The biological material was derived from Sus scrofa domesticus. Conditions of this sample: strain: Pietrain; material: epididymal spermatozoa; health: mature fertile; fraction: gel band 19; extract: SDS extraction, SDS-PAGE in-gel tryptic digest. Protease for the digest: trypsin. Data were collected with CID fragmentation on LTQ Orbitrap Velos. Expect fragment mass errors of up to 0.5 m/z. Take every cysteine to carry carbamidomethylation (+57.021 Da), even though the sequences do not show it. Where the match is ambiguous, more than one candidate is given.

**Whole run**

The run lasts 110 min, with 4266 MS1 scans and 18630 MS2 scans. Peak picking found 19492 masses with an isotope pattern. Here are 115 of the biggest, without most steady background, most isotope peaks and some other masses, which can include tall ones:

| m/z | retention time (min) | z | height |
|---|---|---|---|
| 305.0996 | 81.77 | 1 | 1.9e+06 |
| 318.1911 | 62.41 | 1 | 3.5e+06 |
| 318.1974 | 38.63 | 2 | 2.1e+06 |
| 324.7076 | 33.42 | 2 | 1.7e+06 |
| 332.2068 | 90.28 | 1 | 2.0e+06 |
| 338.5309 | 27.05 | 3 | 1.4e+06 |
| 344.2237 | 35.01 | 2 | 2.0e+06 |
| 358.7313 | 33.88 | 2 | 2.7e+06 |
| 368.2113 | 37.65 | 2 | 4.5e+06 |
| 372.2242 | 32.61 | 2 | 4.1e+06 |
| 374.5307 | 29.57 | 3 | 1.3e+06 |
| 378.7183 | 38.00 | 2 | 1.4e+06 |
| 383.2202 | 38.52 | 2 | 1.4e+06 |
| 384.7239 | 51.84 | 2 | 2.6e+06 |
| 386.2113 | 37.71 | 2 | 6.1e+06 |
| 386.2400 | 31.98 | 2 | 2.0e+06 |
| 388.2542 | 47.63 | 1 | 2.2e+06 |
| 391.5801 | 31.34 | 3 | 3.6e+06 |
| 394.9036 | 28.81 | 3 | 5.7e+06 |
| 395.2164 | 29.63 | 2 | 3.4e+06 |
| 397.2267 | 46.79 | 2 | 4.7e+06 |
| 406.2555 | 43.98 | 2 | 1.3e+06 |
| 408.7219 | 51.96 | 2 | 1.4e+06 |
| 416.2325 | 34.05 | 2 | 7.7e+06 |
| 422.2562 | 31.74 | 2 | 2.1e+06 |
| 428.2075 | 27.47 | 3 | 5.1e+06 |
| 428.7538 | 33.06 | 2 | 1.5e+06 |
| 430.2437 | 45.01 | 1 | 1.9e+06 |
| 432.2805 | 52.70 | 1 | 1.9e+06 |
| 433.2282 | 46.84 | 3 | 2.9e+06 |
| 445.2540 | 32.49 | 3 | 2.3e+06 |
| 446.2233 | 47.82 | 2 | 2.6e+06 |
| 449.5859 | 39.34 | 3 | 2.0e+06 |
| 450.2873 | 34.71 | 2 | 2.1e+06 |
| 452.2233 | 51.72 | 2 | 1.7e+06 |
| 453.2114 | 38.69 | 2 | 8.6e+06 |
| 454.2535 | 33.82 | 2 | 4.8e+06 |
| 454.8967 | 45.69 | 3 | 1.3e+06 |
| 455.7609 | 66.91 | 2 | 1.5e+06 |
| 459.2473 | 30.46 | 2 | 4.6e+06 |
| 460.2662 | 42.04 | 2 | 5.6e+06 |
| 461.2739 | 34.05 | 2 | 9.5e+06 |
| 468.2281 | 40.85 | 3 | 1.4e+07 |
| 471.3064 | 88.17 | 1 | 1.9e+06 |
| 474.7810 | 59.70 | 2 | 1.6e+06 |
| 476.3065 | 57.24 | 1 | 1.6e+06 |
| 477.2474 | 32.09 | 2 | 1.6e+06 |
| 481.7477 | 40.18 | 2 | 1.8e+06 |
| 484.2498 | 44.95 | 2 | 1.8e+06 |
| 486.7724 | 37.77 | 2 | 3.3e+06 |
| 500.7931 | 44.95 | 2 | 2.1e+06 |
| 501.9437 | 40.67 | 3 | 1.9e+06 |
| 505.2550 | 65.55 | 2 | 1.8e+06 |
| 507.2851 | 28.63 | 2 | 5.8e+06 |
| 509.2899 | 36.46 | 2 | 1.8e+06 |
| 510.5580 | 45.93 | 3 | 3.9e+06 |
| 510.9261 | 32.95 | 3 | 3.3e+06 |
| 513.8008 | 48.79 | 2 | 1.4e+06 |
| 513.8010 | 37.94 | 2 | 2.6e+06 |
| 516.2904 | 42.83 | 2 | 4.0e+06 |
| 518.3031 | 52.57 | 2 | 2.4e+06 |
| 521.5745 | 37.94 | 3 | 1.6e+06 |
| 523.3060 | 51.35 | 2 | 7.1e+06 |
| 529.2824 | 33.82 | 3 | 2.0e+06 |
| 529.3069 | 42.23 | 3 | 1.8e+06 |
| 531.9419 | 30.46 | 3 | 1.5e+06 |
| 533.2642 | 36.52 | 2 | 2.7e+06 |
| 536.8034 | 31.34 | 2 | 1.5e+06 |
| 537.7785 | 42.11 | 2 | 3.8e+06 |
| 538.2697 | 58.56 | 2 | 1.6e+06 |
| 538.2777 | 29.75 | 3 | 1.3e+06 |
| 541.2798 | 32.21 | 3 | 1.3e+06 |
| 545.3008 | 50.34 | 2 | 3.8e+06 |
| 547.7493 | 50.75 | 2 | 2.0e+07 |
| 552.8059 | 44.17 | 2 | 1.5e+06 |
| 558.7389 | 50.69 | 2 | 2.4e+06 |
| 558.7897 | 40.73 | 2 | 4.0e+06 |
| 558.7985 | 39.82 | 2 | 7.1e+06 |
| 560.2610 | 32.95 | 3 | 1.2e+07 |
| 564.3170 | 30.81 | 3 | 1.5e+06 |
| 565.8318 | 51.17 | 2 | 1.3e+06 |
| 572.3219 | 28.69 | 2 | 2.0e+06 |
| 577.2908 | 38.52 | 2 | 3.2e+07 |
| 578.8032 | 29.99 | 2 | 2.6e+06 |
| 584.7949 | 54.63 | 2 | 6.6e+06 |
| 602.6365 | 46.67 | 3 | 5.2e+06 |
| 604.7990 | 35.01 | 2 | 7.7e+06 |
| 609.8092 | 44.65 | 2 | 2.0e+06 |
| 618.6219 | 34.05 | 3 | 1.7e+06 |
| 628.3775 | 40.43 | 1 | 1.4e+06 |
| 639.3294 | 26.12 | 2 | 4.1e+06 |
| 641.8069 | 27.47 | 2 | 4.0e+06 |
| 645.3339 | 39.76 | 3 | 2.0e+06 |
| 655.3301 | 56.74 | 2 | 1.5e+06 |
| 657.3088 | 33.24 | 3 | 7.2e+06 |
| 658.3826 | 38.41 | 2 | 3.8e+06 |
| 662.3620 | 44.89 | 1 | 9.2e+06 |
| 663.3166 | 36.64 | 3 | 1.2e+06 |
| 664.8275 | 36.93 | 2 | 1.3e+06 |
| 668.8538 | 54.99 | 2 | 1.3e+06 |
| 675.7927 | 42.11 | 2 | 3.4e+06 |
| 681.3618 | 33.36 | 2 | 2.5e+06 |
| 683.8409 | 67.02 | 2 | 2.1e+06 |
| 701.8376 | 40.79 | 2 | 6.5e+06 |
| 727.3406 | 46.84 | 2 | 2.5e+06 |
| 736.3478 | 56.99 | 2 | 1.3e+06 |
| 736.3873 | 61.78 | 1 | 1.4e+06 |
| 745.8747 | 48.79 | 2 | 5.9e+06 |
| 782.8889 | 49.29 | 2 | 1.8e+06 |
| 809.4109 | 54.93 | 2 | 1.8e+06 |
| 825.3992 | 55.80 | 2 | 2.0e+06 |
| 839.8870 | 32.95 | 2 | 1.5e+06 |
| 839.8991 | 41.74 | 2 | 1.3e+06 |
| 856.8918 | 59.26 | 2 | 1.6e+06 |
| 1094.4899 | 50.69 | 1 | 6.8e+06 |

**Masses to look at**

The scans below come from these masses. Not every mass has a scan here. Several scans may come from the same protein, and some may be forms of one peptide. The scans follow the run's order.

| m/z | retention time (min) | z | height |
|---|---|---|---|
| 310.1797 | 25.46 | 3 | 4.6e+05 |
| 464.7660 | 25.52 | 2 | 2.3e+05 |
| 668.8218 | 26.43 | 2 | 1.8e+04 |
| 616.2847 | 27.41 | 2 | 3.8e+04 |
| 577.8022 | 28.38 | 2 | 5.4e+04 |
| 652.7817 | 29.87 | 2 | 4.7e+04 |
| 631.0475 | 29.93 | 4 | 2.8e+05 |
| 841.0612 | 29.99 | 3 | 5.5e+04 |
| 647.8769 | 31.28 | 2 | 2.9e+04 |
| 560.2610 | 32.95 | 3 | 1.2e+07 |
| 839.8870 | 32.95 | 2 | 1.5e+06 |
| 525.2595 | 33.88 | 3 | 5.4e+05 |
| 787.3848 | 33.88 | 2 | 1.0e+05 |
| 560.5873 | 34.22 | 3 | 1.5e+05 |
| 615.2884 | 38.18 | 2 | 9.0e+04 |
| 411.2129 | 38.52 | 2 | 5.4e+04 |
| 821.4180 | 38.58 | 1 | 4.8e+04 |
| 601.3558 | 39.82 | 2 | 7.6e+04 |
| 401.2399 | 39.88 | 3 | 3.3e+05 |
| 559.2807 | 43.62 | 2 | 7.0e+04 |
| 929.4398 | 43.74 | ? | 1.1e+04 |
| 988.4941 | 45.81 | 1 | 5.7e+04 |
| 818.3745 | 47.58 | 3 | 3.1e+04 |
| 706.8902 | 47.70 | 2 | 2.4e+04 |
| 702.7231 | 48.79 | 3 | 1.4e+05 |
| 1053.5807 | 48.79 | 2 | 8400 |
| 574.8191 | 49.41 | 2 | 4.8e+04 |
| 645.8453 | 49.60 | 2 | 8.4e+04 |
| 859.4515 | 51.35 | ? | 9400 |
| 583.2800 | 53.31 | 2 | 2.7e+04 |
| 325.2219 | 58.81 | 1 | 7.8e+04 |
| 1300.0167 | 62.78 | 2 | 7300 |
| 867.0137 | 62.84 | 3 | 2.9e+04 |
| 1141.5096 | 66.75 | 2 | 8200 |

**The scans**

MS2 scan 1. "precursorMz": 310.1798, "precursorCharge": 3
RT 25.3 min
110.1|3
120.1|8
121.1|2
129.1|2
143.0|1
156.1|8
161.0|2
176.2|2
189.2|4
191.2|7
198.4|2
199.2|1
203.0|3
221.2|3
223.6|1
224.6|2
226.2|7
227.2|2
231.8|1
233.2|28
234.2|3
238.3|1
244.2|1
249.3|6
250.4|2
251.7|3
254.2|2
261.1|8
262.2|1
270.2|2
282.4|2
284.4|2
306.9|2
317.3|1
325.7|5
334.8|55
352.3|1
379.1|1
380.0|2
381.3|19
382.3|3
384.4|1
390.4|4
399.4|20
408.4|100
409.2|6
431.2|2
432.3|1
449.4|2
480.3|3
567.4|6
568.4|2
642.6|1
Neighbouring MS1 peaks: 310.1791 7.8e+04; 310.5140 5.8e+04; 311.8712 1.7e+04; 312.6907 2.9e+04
Fragment matches: 156.1 y1, 381.3 y3, 191.2 y3^2, 480.3 y4, 567.4 y5, 334.8 y6^2, 408.4 y7^2, 261.1 b2, 449.4 b4, 399.4 y7-H2O^2, 233.2 a2, 110.1 immonium H, 120.1 immonium F, 382.3 y3 iso1, 568.4 y5 iso1
Shortlist:
1) IFTSVPKH: near certain, 99%
Protein: BolA-like protein 3 (MOB1A, A0A8D0RUL3)

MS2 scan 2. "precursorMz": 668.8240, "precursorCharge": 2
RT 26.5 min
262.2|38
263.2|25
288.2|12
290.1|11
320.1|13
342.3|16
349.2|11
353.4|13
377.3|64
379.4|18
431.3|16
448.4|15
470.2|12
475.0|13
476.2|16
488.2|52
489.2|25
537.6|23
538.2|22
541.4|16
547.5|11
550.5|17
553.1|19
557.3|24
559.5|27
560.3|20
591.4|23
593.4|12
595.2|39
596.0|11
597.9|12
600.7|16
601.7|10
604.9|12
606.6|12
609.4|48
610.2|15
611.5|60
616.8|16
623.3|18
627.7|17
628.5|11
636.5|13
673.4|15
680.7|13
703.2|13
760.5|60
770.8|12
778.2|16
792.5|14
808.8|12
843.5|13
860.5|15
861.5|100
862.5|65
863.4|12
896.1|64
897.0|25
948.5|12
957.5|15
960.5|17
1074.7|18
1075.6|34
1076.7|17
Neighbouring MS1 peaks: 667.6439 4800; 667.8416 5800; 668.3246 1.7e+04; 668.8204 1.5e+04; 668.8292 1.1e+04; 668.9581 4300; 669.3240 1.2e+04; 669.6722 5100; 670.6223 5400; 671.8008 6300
Fragment matches: 262.2 y2, 488.2 y4, 673.4 y6, 760.5 y7, 861.5 y8, 431.3 y8^2, 960.5 y9, 1074.7 y11, 611.5 y12^2, 263.2 b2, 320.1 b3, 377.3 b4, 476.2 b5, 1075.6 b11, 843.5 y8-H2O, 349.2 a4, 448.4 a5, 862.5 y8 iso1, 1076.7 b11 iso1
Shortlist:
1) DFGGVTSGKPEDK: near certain, 99%
Protein: Complex I assembly factor ACAD9, mitochondrial (ACAD9, A0A8D1U5F4)

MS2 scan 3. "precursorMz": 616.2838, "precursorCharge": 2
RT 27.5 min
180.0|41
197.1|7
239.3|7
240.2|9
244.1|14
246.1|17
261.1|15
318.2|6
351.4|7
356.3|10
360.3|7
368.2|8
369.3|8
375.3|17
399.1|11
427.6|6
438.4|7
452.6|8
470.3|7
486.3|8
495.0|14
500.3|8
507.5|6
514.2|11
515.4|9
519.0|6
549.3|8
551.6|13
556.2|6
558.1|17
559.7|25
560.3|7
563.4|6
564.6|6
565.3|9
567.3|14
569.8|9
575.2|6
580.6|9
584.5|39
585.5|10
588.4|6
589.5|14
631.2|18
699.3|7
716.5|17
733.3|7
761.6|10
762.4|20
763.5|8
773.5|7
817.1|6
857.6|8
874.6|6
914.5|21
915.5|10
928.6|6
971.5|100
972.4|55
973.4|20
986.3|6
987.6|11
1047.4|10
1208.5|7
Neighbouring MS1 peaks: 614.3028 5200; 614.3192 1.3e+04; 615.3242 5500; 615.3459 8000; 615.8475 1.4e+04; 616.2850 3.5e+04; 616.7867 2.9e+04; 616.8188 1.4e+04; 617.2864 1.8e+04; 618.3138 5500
Fragment matches: 246.1 y2, 375.3 y3, 716.5 y6, 914.5 y8, 971.5 y9, 559.7 y10^2, 261.1 b2, 318.2 b3, 631.2 b6, 857.6 b8, 986.3 b9, 699.3 y6-NH3, 486.3 y4-H2O or y9^2, 915.5 y8 iso1, 972.4 y9 iso1
Shortlist:
1) LM(ox)GPTDPEEAR: near certain, 99%
Protein: Thioredoxin domain-containing protein 3 (A0A4X1URH2)

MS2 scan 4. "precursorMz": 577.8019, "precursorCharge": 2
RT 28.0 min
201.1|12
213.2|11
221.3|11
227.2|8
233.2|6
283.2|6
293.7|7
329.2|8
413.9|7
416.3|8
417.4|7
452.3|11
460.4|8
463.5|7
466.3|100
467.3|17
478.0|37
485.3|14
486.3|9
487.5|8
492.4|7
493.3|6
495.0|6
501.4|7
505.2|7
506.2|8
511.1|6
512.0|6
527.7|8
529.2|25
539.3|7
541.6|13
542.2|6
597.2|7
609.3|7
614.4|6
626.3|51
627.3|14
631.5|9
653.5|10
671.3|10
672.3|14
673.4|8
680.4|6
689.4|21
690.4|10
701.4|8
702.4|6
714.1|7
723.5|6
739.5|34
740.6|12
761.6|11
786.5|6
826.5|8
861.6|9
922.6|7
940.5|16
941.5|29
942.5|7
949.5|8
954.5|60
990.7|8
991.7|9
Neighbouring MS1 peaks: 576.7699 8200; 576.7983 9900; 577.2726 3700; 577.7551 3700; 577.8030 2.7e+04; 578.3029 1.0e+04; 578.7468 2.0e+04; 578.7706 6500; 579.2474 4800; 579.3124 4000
Fragment matches: 466.3 y4, 626.3 y5, 739.5 y6, 954.5 y8, 478.0 y8^2, 201.1 b2, 416.3 b4, 529.2 b5, 689.4 b6, 786.5 b7, 609.3 y5-NH3, 671.3 b6-H2O, 672.3 b6-NH3, 501.4 a5, 467.3 y4 iso1, 627.3 y5 iso1, 673.4 b6-NH3 iso1, 690.4 b6 iso1, 740.6 y6 iso1
Shortlist:
1) TVSQICPPPR: near certain, 99%
Protein: Cilia and flagella associated protein 77 (A0A8D1C9V7)

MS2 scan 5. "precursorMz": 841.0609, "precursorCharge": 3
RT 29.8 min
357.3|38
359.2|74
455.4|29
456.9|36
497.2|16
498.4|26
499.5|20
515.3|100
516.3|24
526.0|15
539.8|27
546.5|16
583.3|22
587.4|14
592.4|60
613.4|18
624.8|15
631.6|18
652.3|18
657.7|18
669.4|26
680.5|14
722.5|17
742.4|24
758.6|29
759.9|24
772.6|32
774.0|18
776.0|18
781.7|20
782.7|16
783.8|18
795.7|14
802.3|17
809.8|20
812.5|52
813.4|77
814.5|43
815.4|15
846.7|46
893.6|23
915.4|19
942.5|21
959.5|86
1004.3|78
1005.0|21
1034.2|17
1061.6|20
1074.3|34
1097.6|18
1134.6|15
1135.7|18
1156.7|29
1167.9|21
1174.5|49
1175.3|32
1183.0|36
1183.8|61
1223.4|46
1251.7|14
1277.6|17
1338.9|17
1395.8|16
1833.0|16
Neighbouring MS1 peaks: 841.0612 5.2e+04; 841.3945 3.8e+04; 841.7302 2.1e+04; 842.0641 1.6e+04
Fragment matches: 359.2 y3, 515.3 y4, 592.4 y11^2, 846.7 y15^2, 1134.6 y19^2, 1183.0 y20^2, 587.4 b4, 959.5 b7, 1395.8 b11, 795.7 b13^2, 631.6 b16^3, 1004.3 b17^2, 1174.5 b20^2, 497.2 y4-H2O, 613.4 y5-NH3, 915.4 y8-NH3, 583.3 y11-H2O^2, 812.5 b6-H2O, 813.4 b6-NH3, 942.5 b7-NH3, 516.3 y4 iso1, 814.5 b6-NH3 iso1
Shortlist:
1) RPFWQDEHIEGGHSNTDRPSR: near certain, 99%
Protein: Amine oxidase (IL4I1, A0A8D0TQD1)

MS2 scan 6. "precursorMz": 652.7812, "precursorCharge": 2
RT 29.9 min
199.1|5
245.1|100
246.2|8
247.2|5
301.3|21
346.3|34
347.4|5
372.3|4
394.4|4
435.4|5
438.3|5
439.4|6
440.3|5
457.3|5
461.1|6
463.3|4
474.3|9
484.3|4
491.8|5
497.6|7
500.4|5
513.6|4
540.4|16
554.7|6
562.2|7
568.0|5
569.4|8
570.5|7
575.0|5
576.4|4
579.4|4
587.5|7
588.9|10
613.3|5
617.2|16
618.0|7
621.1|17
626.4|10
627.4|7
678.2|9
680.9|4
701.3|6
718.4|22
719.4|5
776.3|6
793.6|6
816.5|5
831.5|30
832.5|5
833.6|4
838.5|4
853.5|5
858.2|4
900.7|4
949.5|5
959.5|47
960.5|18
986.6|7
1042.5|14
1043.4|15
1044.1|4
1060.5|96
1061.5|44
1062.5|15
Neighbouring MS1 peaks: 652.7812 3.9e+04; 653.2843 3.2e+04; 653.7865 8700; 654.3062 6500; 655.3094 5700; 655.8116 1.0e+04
Fragment matches: 245.1 y2, 346.3 y3, 474.3 y4, 587.5 y5, 301.3 b2, 461.1 b3, 718.4 b5, 831.5 b6, 959.5 b7, 1060.5 b8, 457.3 y4-NH3, 569.4 y5-H2O, 986.6 y8-H2O, 701.3 b5-NH3, 1042.5 b8-H2O, 1043.4 b8-NH3, 719.4 b5 iso1, 832.5 b6 iso1, 960.5 b7 iso1, 1061.5 b8 iso1
Shortlist:
1) YHCQELQTPE: near certain, 99%
Protein: Cystatin LXN-type domain-containing protein (A0A8D1V2U2)

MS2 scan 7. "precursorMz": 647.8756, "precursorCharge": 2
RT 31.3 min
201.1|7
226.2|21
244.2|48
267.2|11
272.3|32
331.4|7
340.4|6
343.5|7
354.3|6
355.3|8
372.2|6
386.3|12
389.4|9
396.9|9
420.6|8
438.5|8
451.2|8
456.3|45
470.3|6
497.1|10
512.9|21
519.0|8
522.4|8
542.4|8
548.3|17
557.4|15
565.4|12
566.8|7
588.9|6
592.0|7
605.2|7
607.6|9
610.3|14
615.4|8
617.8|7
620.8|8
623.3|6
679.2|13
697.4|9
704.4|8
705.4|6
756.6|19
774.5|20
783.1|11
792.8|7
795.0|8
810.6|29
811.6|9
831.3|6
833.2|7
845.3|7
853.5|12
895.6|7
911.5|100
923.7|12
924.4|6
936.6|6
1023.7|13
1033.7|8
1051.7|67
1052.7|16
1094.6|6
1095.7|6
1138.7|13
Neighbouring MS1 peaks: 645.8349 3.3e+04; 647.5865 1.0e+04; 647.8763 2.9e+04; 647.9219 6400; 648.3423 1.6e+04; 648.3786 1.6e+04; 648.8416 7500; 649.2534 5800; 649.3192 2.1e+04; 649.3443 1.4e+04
Fragment matches: 244.2 y2, 372.2 y3, 343.5 y6^2, 756.6 y7, 853.5 y8, 1138.7 y11, 610.3 b6, 697.4 b7, 810.6 b8, 923.7 b9, 1051.7 b10, 354.3 y3-H2O, 355.3 y3-NH3, 936.6 y9-H2O, 522.4 b5-NH3, 1033.7 b10-H2O, 895.6 a9, 226.2 a2 or y2-H2O, 1023.7 y10-H2O or a10, 811.6 b8 iso1, 1052.7 b10 iso1
Shortlist:
1) RPSTPASLLQPK: near certain, 99%
Protein: CMT1A duplicated region transcript 4 protein (A0A8D0TDN3)

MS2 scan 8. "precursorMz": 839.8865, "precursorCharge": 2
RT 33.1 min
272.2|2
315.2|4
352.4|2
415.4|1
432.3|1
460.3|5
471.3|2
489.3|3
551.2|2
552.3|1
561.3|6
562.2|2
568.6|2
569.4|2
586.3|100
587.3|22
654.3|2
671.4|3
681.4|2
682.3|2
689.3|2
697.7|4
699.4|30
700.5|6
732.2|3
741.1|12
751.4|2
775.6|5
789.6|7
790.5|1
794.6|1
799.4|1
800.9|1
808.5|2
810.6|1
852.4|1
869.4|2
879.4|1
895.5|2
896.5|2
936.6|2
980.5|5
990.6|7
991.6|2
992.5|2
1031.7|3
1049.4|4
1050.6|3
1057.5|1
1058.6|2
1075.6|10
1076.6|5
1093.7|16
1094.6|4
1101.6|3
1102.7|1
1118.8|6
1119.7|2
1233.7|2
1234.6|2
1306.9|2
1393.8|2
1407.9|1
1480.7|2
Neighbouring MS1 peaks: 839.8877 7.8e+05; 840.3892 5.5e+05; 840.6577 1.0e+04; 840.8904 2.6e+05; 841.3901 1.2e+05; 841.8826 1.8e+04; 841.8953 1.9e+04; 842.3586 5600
Fragment matches: 489.3 y4, 586.3 y5, 699.4 y6, 990.6 y8, 1118.8 y9, 741.1 y12^2, 789.6 y13^2, 561.3 b5, 852.4 b7, 980.5 b8, 1093.7 b9, 569.4 y5-NH3, 682.3 y6-NH3, 1101.6 y9-NH3, 671.4 b6-H2O, 1075.6 b9-H2O, 562.2 b5 iso1, 587.3 y5 iso1, 700.5 y6 iso1, 991.6 y8 iso1, 1094.6 b9 iso1, 1102.7 y9-NH3 iso1, 1119.7 y9 iso1
Shortlist:
1) TPSCDQYKLPGCPR: near certain, 99%
Protein: Serine protease inhibitor Kazal-type 1 (SPINK2, A0A4X1TSF7)

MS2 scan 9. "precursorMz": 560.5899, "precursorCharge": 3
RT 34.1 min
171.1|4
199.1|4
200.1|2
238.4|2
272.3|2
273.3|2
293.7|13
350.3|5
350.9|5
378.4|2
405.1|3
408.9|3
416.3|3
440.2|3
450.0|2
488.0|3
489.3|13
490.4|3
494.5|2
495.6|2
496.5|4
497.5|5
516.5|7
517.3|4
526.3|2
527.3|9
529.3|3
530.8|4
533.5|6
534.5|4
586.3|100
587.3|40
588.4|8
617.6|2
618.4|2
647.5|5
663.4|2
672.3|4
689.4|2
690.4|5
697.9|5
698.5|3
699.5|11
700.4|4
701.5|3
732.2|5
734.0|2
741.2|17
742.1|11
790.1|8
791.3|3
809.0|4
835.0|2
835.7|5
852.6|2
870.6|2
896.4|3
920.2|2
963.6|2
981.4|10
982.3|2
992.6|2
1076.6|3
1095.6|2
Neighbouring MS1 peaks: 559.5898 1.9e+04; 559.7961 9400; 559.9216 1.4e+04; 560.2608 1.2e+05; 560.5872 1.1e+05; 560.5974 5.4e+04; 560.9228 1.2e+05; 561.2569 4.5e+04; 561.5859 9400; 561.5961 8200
Compared with scan 8, this peptide measures about 0.99 Da heavier. Shared peaks include scan 8's y4, y5, y6 and y12^2.
Fragment matches: 272.3 y2, 489.3 y4, 586.3 y5, 293.7 y5^2, 699.5 y6, 350.3 y6^2, 697.9 y11^2, 741.2 y12^2, 790.1 y13^2, 527.3 y13^3, 199.1 b2, 690.4 b6, 981.4 b8, 672.3 b6-H2O, 171.1 a2, 490.4 y4 iso1, 587.3 y5 iso1, 700.4 y6 iso1, 982.3 b8 iso1
Shortlist:
1) TPSCDQ(deam)YKLPGCPR: very likely, 95%
Protein: Serine protease inhibitor Kazal-type 1 (SPINK2, A0A4X1TSF7)

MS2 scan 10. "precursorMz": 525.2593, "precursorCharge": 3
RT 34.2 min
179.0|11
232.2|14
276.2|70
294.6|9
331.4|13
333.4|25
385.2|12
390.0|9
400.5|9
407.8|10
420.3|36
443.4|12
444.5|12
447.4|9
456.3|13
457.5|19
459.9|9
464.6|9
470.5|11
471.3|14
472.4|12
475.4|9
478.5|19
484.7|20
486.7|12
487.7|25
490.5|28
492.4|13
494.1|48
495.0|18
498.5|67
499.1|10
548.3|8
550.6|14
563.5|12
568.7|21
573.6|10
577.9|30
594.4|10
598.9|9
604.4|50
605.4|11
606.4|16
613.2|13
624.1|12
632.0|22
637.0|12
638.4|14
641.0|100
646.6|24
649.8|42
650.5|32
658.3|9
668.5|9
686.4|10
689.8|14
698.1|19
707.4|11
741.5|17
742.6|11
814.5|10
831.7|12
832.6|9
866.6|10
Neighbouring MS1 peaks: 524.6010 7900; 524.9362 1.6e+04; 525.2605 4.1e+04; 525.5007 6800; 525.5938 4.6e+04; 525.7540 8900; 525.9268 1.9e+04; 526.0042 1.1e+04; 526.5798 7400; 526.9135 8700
Fragment matches: 179.0 y1, 276.2 y2, 333.4 y3, 420.3 y4, 548.3 y5, 637.0 y11^2, 686.4 b6, 814.5 b7, 407.8 b7^2, 457.5 b8^2, 577.9 b10^2, 649.8 b12^2, 641.0 b12-H2O^2
Shortlist:
1) EDGRDIKVIQSGPC: near certain, 99%
Protein: Serine protease inhibitor Kazal-type 1 (SPINK2, A0A4X1TSF7)

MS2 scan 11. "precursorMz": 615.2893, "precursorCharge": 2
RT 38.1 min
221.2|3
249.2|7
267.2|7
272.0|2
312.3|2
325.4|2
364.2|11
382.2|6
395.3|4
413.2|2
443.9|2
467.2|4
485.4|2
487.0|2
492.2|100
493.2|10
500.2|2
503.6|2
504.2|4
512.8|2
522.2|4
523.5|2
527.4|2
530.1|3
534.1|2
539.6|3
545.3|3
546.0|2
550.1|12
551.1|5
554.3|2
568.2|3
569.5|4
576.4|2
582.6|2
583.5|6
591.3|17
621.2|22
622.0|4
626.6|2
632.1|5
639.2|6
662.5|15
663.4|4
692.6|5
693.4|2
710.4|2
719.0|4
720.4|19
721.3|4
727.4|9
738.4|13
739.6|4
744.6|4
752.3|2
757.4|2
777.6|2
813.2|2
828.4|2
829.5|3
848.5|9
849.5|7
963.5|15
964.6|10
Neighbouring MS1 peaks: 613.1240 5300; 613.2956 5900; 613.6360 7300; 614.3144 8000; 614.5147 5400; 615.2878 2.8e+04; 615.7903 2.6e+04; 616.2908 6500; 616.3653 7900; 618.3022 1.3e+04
Fragment matches: 395.3 y3, 492.2 y4, 591.3 y5, 662.5 y6, 848.5 y7, 963.5 y8, 267.2 b2, 382.2 b3, 568.2 b4, 639.2 b5, 738.4 b6, 249.2 b2-H2O, 364.2 b3-H2O, 550.1 b4-H2O, 621.2 b5-H2O, 720.4 b6-H2O, 710.4 a6, 493.2 y4 iso1, 551.1 b4-H2O iso1, 622.0 b5-H2O iso1, 663.4 y6 iso1, 721.3 b6-H2O iso1, 739.6 b6 iso1, 964.6 y8 iso1
Shortlist:
1) EHDWAVPYGR: near certain, 99%
Protein: Amine oxidase (IL4I1, A0A8D0TQD1)

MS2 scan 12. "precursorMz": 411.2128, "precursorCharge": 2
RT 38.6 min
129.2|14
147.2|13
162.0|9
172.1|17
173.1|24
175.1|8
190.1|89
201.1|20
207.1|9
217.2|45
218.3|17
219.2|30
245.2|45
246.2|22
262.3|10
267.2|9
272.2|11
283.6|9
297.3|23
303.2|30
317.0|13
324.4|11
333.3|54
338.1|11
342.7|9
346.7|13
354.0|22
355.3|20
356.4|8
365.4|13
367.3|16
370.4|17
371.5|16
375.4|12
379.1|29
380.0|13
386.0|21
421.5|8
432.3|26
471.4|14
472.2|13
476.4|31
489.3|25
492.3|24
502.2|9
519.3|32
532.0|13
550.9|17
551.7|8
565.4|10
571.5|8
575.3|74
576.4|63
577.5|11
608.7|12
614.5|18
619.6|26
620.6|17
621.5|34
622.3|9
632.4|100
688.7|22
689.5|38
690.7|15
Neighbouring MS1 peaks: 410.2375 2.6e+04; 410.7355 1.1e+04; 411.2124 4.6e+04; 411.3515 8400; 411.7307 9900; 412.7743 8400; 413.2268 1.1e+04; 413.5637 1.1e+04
Fragment matches: 175.1 y1, 262.3 y2, 333.3 y3, 432.3 y4, 519.3 y5, 632.4 y6, 190.1 b1, 303.2 b2, 489.3 b4, 162.0 a1
Shortlist:
1) (ac)-M(ox)LSVASR: near certain, 99%
Protein: Cytochrome b-c1 complex subunit Rieske, mitochondrial (A0A480EHC1)

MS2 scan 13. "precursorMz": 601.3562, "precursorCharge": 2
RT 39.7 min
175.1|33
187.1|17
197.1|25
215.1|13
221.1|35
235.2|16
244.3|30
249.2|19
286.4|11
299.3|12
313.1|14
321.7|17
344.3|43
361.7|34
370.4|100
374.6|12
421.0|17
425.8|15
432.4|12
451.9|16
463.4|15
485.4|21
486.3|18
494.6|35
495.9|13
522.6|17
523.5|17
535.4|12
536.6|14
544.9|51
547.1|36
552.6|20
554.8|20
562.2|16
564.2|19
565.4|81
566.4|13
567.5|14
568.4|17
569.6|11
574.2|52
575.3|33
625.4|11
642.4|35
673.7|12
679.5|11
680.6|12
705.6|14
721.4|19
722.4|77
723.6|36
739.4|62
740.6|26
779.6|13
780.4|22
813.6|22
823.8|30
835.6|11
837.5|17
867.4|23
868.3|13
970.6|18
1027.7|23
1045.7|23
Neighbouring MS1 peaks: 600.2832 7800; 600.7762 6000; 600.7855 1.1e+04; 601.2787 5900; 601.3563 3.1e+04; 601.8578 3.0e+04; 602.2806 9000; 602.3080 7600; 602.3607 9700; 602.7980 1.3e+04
Fragment matches: 175.1 y1, 642.4 y5, 321.7 y5^2, 739.4 y6, 370.4 y6^2, 494.6 y8^2, 544.9 y9^2, 215.1 b2, 463.4 b4, 1027.7 b9, 721.4 y6-H2O, 197.1 b2-H2O, 187.1 a2, 740.6 y6 iso1
Shortlist:
1) ITFTPPLTRR: near certain, 99%
Protein: Amine oxidase (IL4I1, A0A8D0TQD1)

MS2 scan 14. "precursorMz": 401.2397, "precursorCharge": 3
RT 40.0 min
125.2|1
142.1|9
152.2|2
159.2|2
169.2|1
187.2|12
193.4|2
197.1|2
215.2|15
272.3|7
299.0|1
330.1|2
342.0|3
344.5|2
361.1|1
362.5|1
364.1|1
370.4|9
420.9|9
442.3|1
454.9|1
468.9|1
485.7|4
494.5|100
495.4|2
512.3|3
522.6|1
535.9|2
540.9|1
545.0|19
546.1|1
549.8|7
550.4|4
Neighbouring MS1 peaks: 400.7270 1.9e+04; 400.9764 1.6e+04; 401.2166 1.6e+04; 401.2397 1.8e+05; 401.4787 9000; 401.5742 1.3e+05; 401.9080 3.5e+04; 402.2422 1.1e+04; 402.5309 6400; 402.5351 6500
Same neutral mass as scan 13, in a different charge state and at about the same time. Shared peaks include that scan's b2, y6^2, y8^2 and y9^2.
Fragment matches: 370.4 y6^2, 420.9 y7^2, 494.5 y8^2, 330.1 y8^3, 545.0 y9^2, 215.2 b2, 187.2 a2
Shortlist:
1) ITFTPPLTRR: very likely, 90%
Protein: Amine oxidase (IL4I1, A0A8D0TQD1)

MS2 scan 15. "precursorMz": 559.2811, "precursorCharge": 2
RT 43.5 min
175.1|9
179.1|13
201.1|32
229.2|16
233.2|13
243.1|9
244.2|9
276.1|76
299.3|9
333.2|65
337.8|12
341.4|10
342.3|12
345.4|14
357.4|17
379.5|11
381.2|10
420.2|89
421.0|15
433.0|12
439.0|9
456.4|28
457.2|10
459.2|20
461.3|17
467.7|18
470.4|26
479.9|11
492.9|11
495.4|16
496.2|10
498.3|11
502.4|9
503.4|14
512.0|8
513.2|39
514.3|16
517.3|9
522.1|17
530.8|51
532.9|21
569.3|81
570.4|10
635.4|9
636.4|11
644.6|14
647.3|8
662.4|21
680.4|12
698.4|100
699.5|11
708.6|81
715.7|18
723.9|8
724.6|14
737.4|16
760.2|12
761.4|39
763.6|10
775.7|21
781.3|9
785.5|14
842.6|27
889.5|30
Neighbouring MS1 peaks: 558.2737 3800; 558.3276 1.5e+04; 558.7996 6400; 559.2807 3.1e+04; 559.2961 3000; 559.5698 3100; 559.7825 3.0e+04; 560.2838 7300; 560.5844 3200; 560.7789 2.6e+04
Compared with scan 10, this peptide measures about 456.21 Da lighter. The peaks in common include that scan's y1, y2, y3 and y4.
Fragment matches: 179.1 y1, 276.1 y2, 333.2 y3, 420.2 y4, 662.4 y6, 761.4 y7, 889.5 y8, 229.2 b2, 357.4 b3, 456.4 b4, 698.4 b6, 785.5 b7, 842.6 b8, 201.1 a2, 457.2 b4 iso1, 699.5 b6 iso1
Shortlist:
1) DIKVIQ(deam)SGPC: near certain, 98%
Protein: Serine protease inhibitor Kazal-type 1 (SPINK2, A0A4X1TSF7)

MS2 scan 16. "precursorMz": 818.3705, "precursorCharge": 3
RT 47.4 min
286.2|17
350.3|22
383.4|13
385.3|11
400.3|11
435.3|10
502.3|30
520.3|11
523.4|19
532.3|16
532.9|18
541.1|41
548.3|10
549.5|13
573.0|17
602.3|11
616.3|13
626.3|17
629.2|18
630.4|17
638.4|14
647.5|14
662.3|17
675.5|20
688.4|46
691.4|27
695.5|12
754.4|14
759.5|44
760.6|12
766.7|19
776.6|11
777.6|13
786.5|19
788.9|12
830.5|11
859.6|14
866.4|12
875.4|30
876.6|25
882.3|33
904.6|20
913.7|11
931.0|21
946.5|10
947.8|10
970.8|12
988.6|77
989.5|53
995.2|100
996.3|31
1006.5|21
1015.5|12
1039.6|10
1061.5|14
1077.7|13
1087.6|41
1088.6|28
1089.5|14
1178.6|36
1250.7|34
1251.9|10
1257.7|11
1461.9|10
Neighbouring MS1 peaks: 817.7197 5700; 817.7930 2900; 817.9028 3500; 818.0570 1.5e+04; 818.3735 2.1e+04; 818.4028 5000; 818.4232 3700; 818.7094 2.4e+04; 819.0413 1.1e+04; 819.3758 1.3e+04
Fragment matches: 662.3 y6, 776.6 y7, 904.6 y8, 532.9 y9^2, 1178.6 y10, 882.3 y15^2, 691.4 b6, 875.4 b8, 1061.5 b9, 638.4 b11^2, 695.5 b12^2, 400.3 b4-H2O, 573.0 b10-H2O^2, 1257.7 b11-H2O, 830.5 b14-H2O^2, 931.0 b16-H2O^2, 988.6 b17-H2O^2
Shortlist:
1) RGM(ox)GAW(ox)PSWTLNCQNSDTLAR: long shot, 25%
Protein: Lysozyme like 4 (LYZL4, A0A8D1GZ77), if the peptide is right

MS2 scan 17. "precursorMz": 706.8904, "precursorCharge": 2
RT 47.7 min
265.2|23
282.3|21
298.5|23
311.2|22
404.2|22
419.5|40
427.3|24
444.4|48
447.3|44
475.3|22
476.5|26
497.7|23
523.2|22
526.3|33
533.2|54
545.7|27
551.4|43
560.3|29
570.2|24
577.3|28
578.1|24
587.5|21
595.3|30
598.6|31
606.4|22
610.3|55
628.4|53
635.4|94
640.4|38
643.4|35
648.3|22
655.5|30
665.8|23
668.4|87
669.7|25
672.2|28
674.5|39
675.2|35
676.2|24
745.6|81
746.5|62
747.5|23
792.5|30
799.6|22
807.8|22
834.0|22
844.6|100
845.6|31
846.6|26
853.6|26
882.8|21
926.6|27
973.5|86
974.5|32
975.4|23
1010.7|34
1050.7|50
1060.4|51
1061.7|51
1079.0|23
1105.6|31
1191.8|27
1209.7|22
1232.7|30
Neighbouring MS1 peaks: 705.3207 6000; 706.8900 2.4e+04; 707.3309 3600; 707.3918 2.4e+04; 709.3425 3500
Fragment matches: 447.3 y5, 560.3 y6, 674.5 y7, 745.6 y8, 844.6 y9, 973.5 y10, 1060.4 y11, 668.4 b6, 853.6 b8, 427.3 b8^2, 1209.7 b12, 1191.8 b12-H2O, 845.6 y9 iso1, 974.5 y10 iso1
Shortlist:
1) (pyro)-QIKSEVANLTAAGK: near certain, 99%
Protein: ATP synthase subunit gamma (ATP5C1, A0A0B8RW24)

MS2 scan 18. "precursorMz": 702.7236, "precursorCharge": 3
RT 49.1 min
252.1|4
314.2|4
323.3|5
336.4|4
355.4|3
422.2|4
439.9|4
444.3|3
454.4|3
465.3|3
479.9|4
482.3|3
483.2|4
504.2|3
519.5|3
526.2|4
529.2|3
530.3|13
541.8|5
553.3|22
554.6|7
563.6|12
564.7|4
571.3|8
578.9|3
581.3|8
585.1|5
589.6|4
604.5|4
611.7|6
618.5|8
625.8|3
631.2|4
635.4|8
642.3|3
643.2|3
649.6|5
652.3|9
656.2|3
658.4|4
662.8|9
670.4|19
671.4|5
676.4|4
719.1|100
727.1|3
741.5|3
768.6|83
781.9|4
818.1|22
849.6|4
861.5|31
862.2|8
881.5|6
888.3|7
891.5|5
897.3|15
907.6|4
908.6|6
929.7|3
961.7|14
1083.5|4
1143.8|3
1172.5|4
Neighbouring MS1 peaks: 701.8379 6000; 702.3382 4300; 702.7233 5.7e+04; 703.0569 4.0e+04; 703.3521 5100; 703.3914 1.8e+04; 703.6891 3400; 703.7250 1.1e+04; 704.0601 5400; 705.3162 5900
Fragment matches: 530.3 y6, 541.8 y12^2, 719.1 y15^2, 768.6 y16^2, 818.1 y17^2, 861.5 y18^2, 897.3 y19^2, 961.7 y20^2, 314.2 b3, 571.3 b6, 553.3 b6-H2O, 652.3 b7-H2O, 581.3 b12-NH3^2 or b12-H2O^2, 670.4 b7 or y14^2
Shortlist:
1) ALEASVVPTRPGLAVDPASGAK: very likely, 90%
Protein: Zinc finger C2HC-type containing 1B (ZC2HC1B, A0A8D1DCC3)

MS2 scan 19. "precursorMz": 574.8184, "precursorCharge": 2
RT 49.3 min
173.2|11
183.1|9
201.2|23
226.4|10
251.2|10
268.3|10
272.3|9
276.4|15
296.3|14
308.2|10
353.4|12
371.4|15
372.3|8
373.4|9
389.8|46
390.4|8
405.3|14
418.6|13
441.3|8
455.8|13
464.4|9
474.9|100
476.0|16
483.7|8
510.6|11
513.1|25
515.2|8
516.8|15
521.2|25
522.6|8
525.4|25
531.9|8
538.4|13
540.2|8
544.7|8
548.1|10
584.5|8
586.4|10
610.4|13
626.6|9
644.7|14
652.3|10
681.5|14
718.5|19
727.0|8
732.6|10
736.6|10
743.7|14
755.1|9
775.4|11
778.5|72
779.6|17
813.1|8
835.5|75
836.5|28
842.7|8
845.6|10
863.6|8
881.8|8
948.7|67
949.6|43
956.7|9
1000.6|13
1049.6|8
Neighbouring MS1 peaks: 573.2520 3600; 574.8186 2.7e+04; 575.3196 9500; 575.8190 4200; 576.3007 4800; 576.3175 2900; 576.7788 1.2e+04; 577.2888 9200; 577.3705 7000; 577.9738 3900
Fragment matches: 276.4 y2, 405.3 y3, 681.5 y5, 778.5 y6, 389.8 y6^2, 835.5 y7, 948.7 y8, 474.9 y8^2, 1049.6 y9, 525.4 y9^2, 201.2 b2, 371.4 b4, 296.3 b3-H2O, 353.4 b4-H2O, 956.7 b9-H2O, 173.2 a2, 845.6 a8, 779.6 y6 iso1, 836.5 y7 iso1, 949.6 y8 iso1
Shortlist:
1) VTLGPLYETR: near certain, 99%
Protein: Cilia and flagella associated protein 77 (A0A8D1C9V7)

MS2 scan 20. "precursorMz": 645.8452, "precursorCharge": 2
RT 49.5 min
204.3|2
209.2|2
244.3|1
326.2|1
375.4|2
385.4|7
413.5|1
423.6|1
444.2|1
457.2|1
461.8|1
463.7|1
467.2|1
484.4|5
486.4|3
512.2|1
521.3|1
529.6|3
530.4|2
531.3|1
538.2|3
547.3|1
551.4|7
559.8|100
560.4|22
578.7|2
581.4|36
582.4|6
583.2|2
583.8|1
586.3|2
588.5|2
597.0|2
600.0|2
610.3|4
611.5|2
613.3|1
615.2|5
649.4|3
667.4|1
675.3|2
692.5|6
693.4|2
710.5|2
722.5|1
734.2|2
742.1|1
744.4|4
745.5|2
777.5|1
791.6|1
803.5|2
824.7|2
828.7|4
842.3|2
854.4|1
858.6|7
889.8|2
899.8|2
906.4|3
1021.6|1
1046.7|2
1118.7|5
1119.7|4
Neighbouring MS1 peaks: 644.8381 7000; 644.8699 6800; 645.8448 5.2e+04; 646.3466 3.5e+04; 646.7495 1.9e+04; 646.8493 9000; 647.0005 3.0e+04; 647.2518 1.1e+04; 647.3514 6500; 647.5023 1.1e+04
Fragment matches: 385.4 y3, 484.4 y4, 581.4 y5, 744.4 y6, 858.6 y7, 1118.7 y9, 559.8 y9^2, 610.3 y10^2, 710.5 b6, 906.4 b8, 692.5 b6-H2O, 582.4 y5 iso1, 745.5 y6 iso1, 1119.7 y9 iso1
Shortlist:
1) ATPYNYPVPLR: near certain, 99%
Protein: NADH dehydrogenase [ubiquinone] 1 alpha subcomplex subunit 3 (NDUFA3, A0A8D0Q6N1)

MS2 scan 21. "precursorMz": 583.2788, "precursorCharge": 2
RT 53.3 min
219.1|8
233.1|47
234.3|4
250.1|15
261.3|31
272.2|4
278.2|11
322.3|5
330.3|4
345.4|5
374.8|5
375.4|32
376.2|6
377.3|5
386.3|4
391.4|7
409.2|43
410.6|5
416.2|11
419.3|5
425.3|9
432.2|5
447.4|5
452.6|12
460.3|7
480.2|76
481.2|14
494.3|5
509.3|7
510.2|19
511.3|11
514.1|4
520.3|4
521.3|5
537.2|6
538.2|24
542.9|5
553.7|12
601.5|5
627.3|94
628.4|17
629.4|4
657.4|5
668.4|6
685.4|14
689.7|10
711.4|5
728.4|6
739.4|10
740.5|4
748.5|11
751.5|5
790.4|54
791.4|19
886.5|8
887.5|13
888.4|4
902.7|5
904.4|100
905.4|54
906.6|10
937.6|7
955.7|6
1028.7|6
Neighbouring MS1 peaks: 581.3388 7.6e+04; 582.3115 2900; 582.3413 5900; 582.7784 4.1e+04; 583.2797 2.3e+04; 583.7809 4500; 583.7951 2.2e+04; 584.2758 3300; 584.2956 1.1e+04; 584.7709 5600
Fragment matches: no ion series assigned
Shortlist: not identified

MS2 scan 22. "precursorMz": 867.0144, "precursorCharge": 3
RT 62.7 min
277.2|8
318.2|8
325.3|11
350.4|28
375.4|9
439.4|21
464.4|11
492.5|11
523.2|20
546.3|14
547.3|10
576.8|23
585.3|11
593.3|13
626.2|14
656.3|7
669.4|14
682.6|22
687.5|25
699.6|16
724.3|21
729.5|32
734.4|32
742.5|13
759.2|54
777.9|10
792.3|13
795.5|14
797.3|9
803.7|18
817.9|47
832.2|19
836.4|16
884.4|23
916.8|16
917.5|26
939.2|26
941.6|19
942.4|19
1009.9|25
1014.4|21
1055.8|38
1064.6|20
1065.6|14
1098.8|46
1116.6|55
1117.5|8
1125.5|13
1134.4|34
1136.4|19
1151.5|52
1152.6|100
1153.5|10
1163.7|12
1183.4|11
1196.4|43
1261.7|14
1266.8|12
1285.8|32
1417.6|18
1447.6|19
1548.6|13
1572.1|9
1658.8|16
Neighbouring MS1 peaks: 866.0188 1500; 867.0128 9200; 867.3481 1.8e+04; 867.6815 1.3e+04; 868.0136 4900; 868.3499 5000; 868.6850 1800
Fragment matches: 941.6 y7, 1055.8 y8, 1152.6 y9, 576.8 y9^2, 817.9 y13^2, 1125.5 y19^2, 350.4 b3, 546.3 b5, 1183.4 b11, 1447.6 b13, 1658.8 b15, 795.5 y6-NH3, 1153.5 y9 iso1
Shortlist:
1) DFSPVCGSDM(ox)ATYPNECTLCMK: very likely, 90%
Protein: Serine protease inhibitor Kazal-type 1 (SPINK2, A0A4X1TSF7)

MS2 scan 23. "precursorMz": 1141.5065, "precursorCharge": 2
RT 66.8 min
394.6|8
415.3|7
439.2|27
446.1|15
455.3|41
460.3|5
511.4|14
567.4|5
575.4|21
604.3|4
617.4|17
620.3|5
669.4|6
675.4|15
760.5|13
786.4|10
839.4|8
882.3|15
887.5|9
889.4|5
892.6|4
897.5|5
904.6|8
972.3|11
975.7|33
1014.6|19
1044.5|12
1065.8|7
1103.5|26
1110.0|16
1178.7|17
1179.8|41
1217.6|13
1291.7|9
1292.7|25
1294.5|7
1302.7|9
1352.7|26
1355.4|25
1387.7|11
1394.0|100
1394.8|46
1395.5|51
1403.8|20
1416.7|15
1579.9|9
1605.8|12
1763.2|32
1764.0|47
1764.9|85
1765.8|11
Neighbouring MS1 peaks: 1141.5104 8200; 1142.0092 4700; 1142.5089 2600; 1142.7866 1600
Fragment matches: 460.3 y4, 575.4 y5, 1065.8 y9, 1179.8 y10, 1292.7 y11, 1394.0 y12, 1579.9 y13, 1764.0 y15, 975.7 y16^2, 889.4 b8, 1103.5 b10, 1217.6 b11, 760.5 y7-NH3, 887.5 y8-H2O, 972.3 b9-H2O, 675.4 a7, 1394.8 y12 iso1
Shortlist:
1) GM(ox)GAWPSWTLNCQN(deam)SDTLAR: toss-up, 50%
2) GM(ox)GAWPSWTLNCQ(deam)NSDTLAR: long shot, 30%
3) GM(ox)GAWPSWTLN(deam)CQNSDTLAR: long shot, 10%
The site of the modification is ambiguous.
Protein: Lysozyme like 4 (LYZL4, A0A8D1GZ77)

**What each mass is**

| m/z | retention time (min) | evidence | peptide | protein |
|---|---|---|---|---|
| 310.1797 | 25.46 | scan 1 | IFTSVPKH | MOB1A |
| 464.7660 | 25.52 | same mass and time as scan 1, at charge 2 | IFTSVPKH | MOB1A |
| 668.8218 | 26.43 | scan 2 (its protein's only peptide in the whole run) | DFGGVTSGKPEDK | ACAD9 (rests on one peptide) |
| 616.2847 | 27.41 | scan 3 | LM(ox)GPTDPEEAR | Thioredoxin domain-containing protein 3 (A0A4X1URH2) |
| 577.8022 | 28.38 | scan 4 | TVSQICPPPR | Cilia and flagella associated protein 77 (A0A8D1C9V7) |
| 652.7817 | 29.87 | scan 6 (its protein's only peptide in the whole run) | YHCQELQTPE | Cystatin LXN-type domain-containing protein (A0A8D1V2U2) (rests on one peptide) |
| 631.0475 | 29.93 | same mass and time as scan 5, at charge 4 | RPFWQDEHIEGGHSNTDRPSR | IL4I1 |
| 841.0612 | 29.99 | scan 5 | RPFWQDEHIEGGHSNTDRPSR | IL4I1 |
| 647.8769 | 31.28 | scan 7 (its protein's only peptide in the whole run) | RPSTPASLLQPK | CMT1A duplicated region transcript 4 protein (A0A8D0TDN3) (rests on one peptide) |
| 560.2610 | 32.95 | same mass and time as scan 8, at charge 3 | TPSCDQYKLPGCPR | SPINK2 |
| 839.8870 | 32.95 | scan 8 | TPSCDQYKLPGCPR | SPINK2 |
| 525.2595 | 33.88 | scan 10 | EDGRDIKVIQSGPC | SPINK2 |
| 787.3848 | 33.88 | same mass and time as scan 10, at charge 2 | EDGRDIKVIQSGPC | SPINK2 |
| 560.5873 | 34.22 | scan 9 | TPSCDQ(deam)YKLPGCPR | SPINK2 |
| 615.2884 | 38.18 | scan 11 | EHDWAVPYGR | IL4I1 |
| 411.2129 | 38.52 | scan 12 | (ac)-M(ox)LSVASR | Cytochrome b-c1 complex subunit Rieske, mitochondrial (A0A480EHC1) |
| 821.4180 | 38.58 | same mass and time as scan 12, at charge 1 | (ac)-M(ox)LSVASR | Cytochrome b-c1 complex subunit Rieske, mitochondrial (A0A480EHC1) |
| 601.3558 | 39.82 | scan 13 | ITFTPPLTRR | IL4I1 |
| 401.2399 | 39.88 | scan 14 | ITFTPPLTRR | IL4I1 |
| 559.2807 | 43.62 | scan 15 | DIKVIQ(deam)SGPC | SPINK2 |
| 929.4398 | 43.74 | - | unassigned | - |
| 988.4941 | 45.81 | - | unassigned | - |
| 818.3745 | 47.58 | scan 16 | RGM(ox)GAW(ox)PSWTLNCQNSDTLAR (only a guess) | LYZL4, if the peptide is right |
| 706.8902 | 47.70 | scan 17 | (pyro)-QIKSEVANLTAAGK | ATP5C1 |
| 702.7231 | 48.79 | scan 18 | ALEASVVPTRPGLAVDPASGAK | ZC2HC1B |
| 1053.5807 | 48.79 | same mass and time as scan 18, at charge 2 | ALEASVVPTRPGLAVDPASGAK | ZC2HC1B |
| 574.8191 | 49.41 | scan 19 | VTLGPLYETR | Cilia and flagella associated protein 77 (A0A8D1C9V7) |
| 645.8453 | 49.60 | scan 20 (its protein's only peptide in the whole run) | ATPYNYPVPLR | NDUFA3 (rests on one peptide) |
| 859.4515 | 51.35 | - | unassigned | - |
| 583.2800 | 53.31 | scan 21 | unassigned | - |
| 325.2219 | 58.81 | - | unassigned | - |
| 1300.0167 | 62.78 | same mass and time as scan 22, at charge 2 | DFSPVCGSDM(ox)ATYPNECTLCMK | SPINK2 |
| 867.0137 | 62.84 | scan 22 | DFSPVCGSDM(ox)ATYPNECTLCMK | SPINK2 |
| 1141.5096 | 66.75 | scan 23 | GM(ox)GAWPSWTLNCQN(deam)SDTLAR (site uncertain) | LYZL4 |

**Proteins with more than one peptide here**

- Scans 4 and 19: 2 peptides of Cilia and flagella associated protein 77 (A0A8D1C9V7). These scans cover residues 23-32 and 210-219 of its 283 residues.
- Scans 5, 11, 13 and 14: 3 peptides of Amine oxidase (IL4I1, A0A8D0TQD1). These scans cover residues 339-348, 370-390 and 480-489 of its 578 residues.
- Scans 8, 9, 10, 15 and 22: 4 peptides of Serine protease inhibitor Kazal-type 1 (SPINK2, A0A4X1TSF7). These scans cover residues 34-69 and 72-85 of its 85 residues.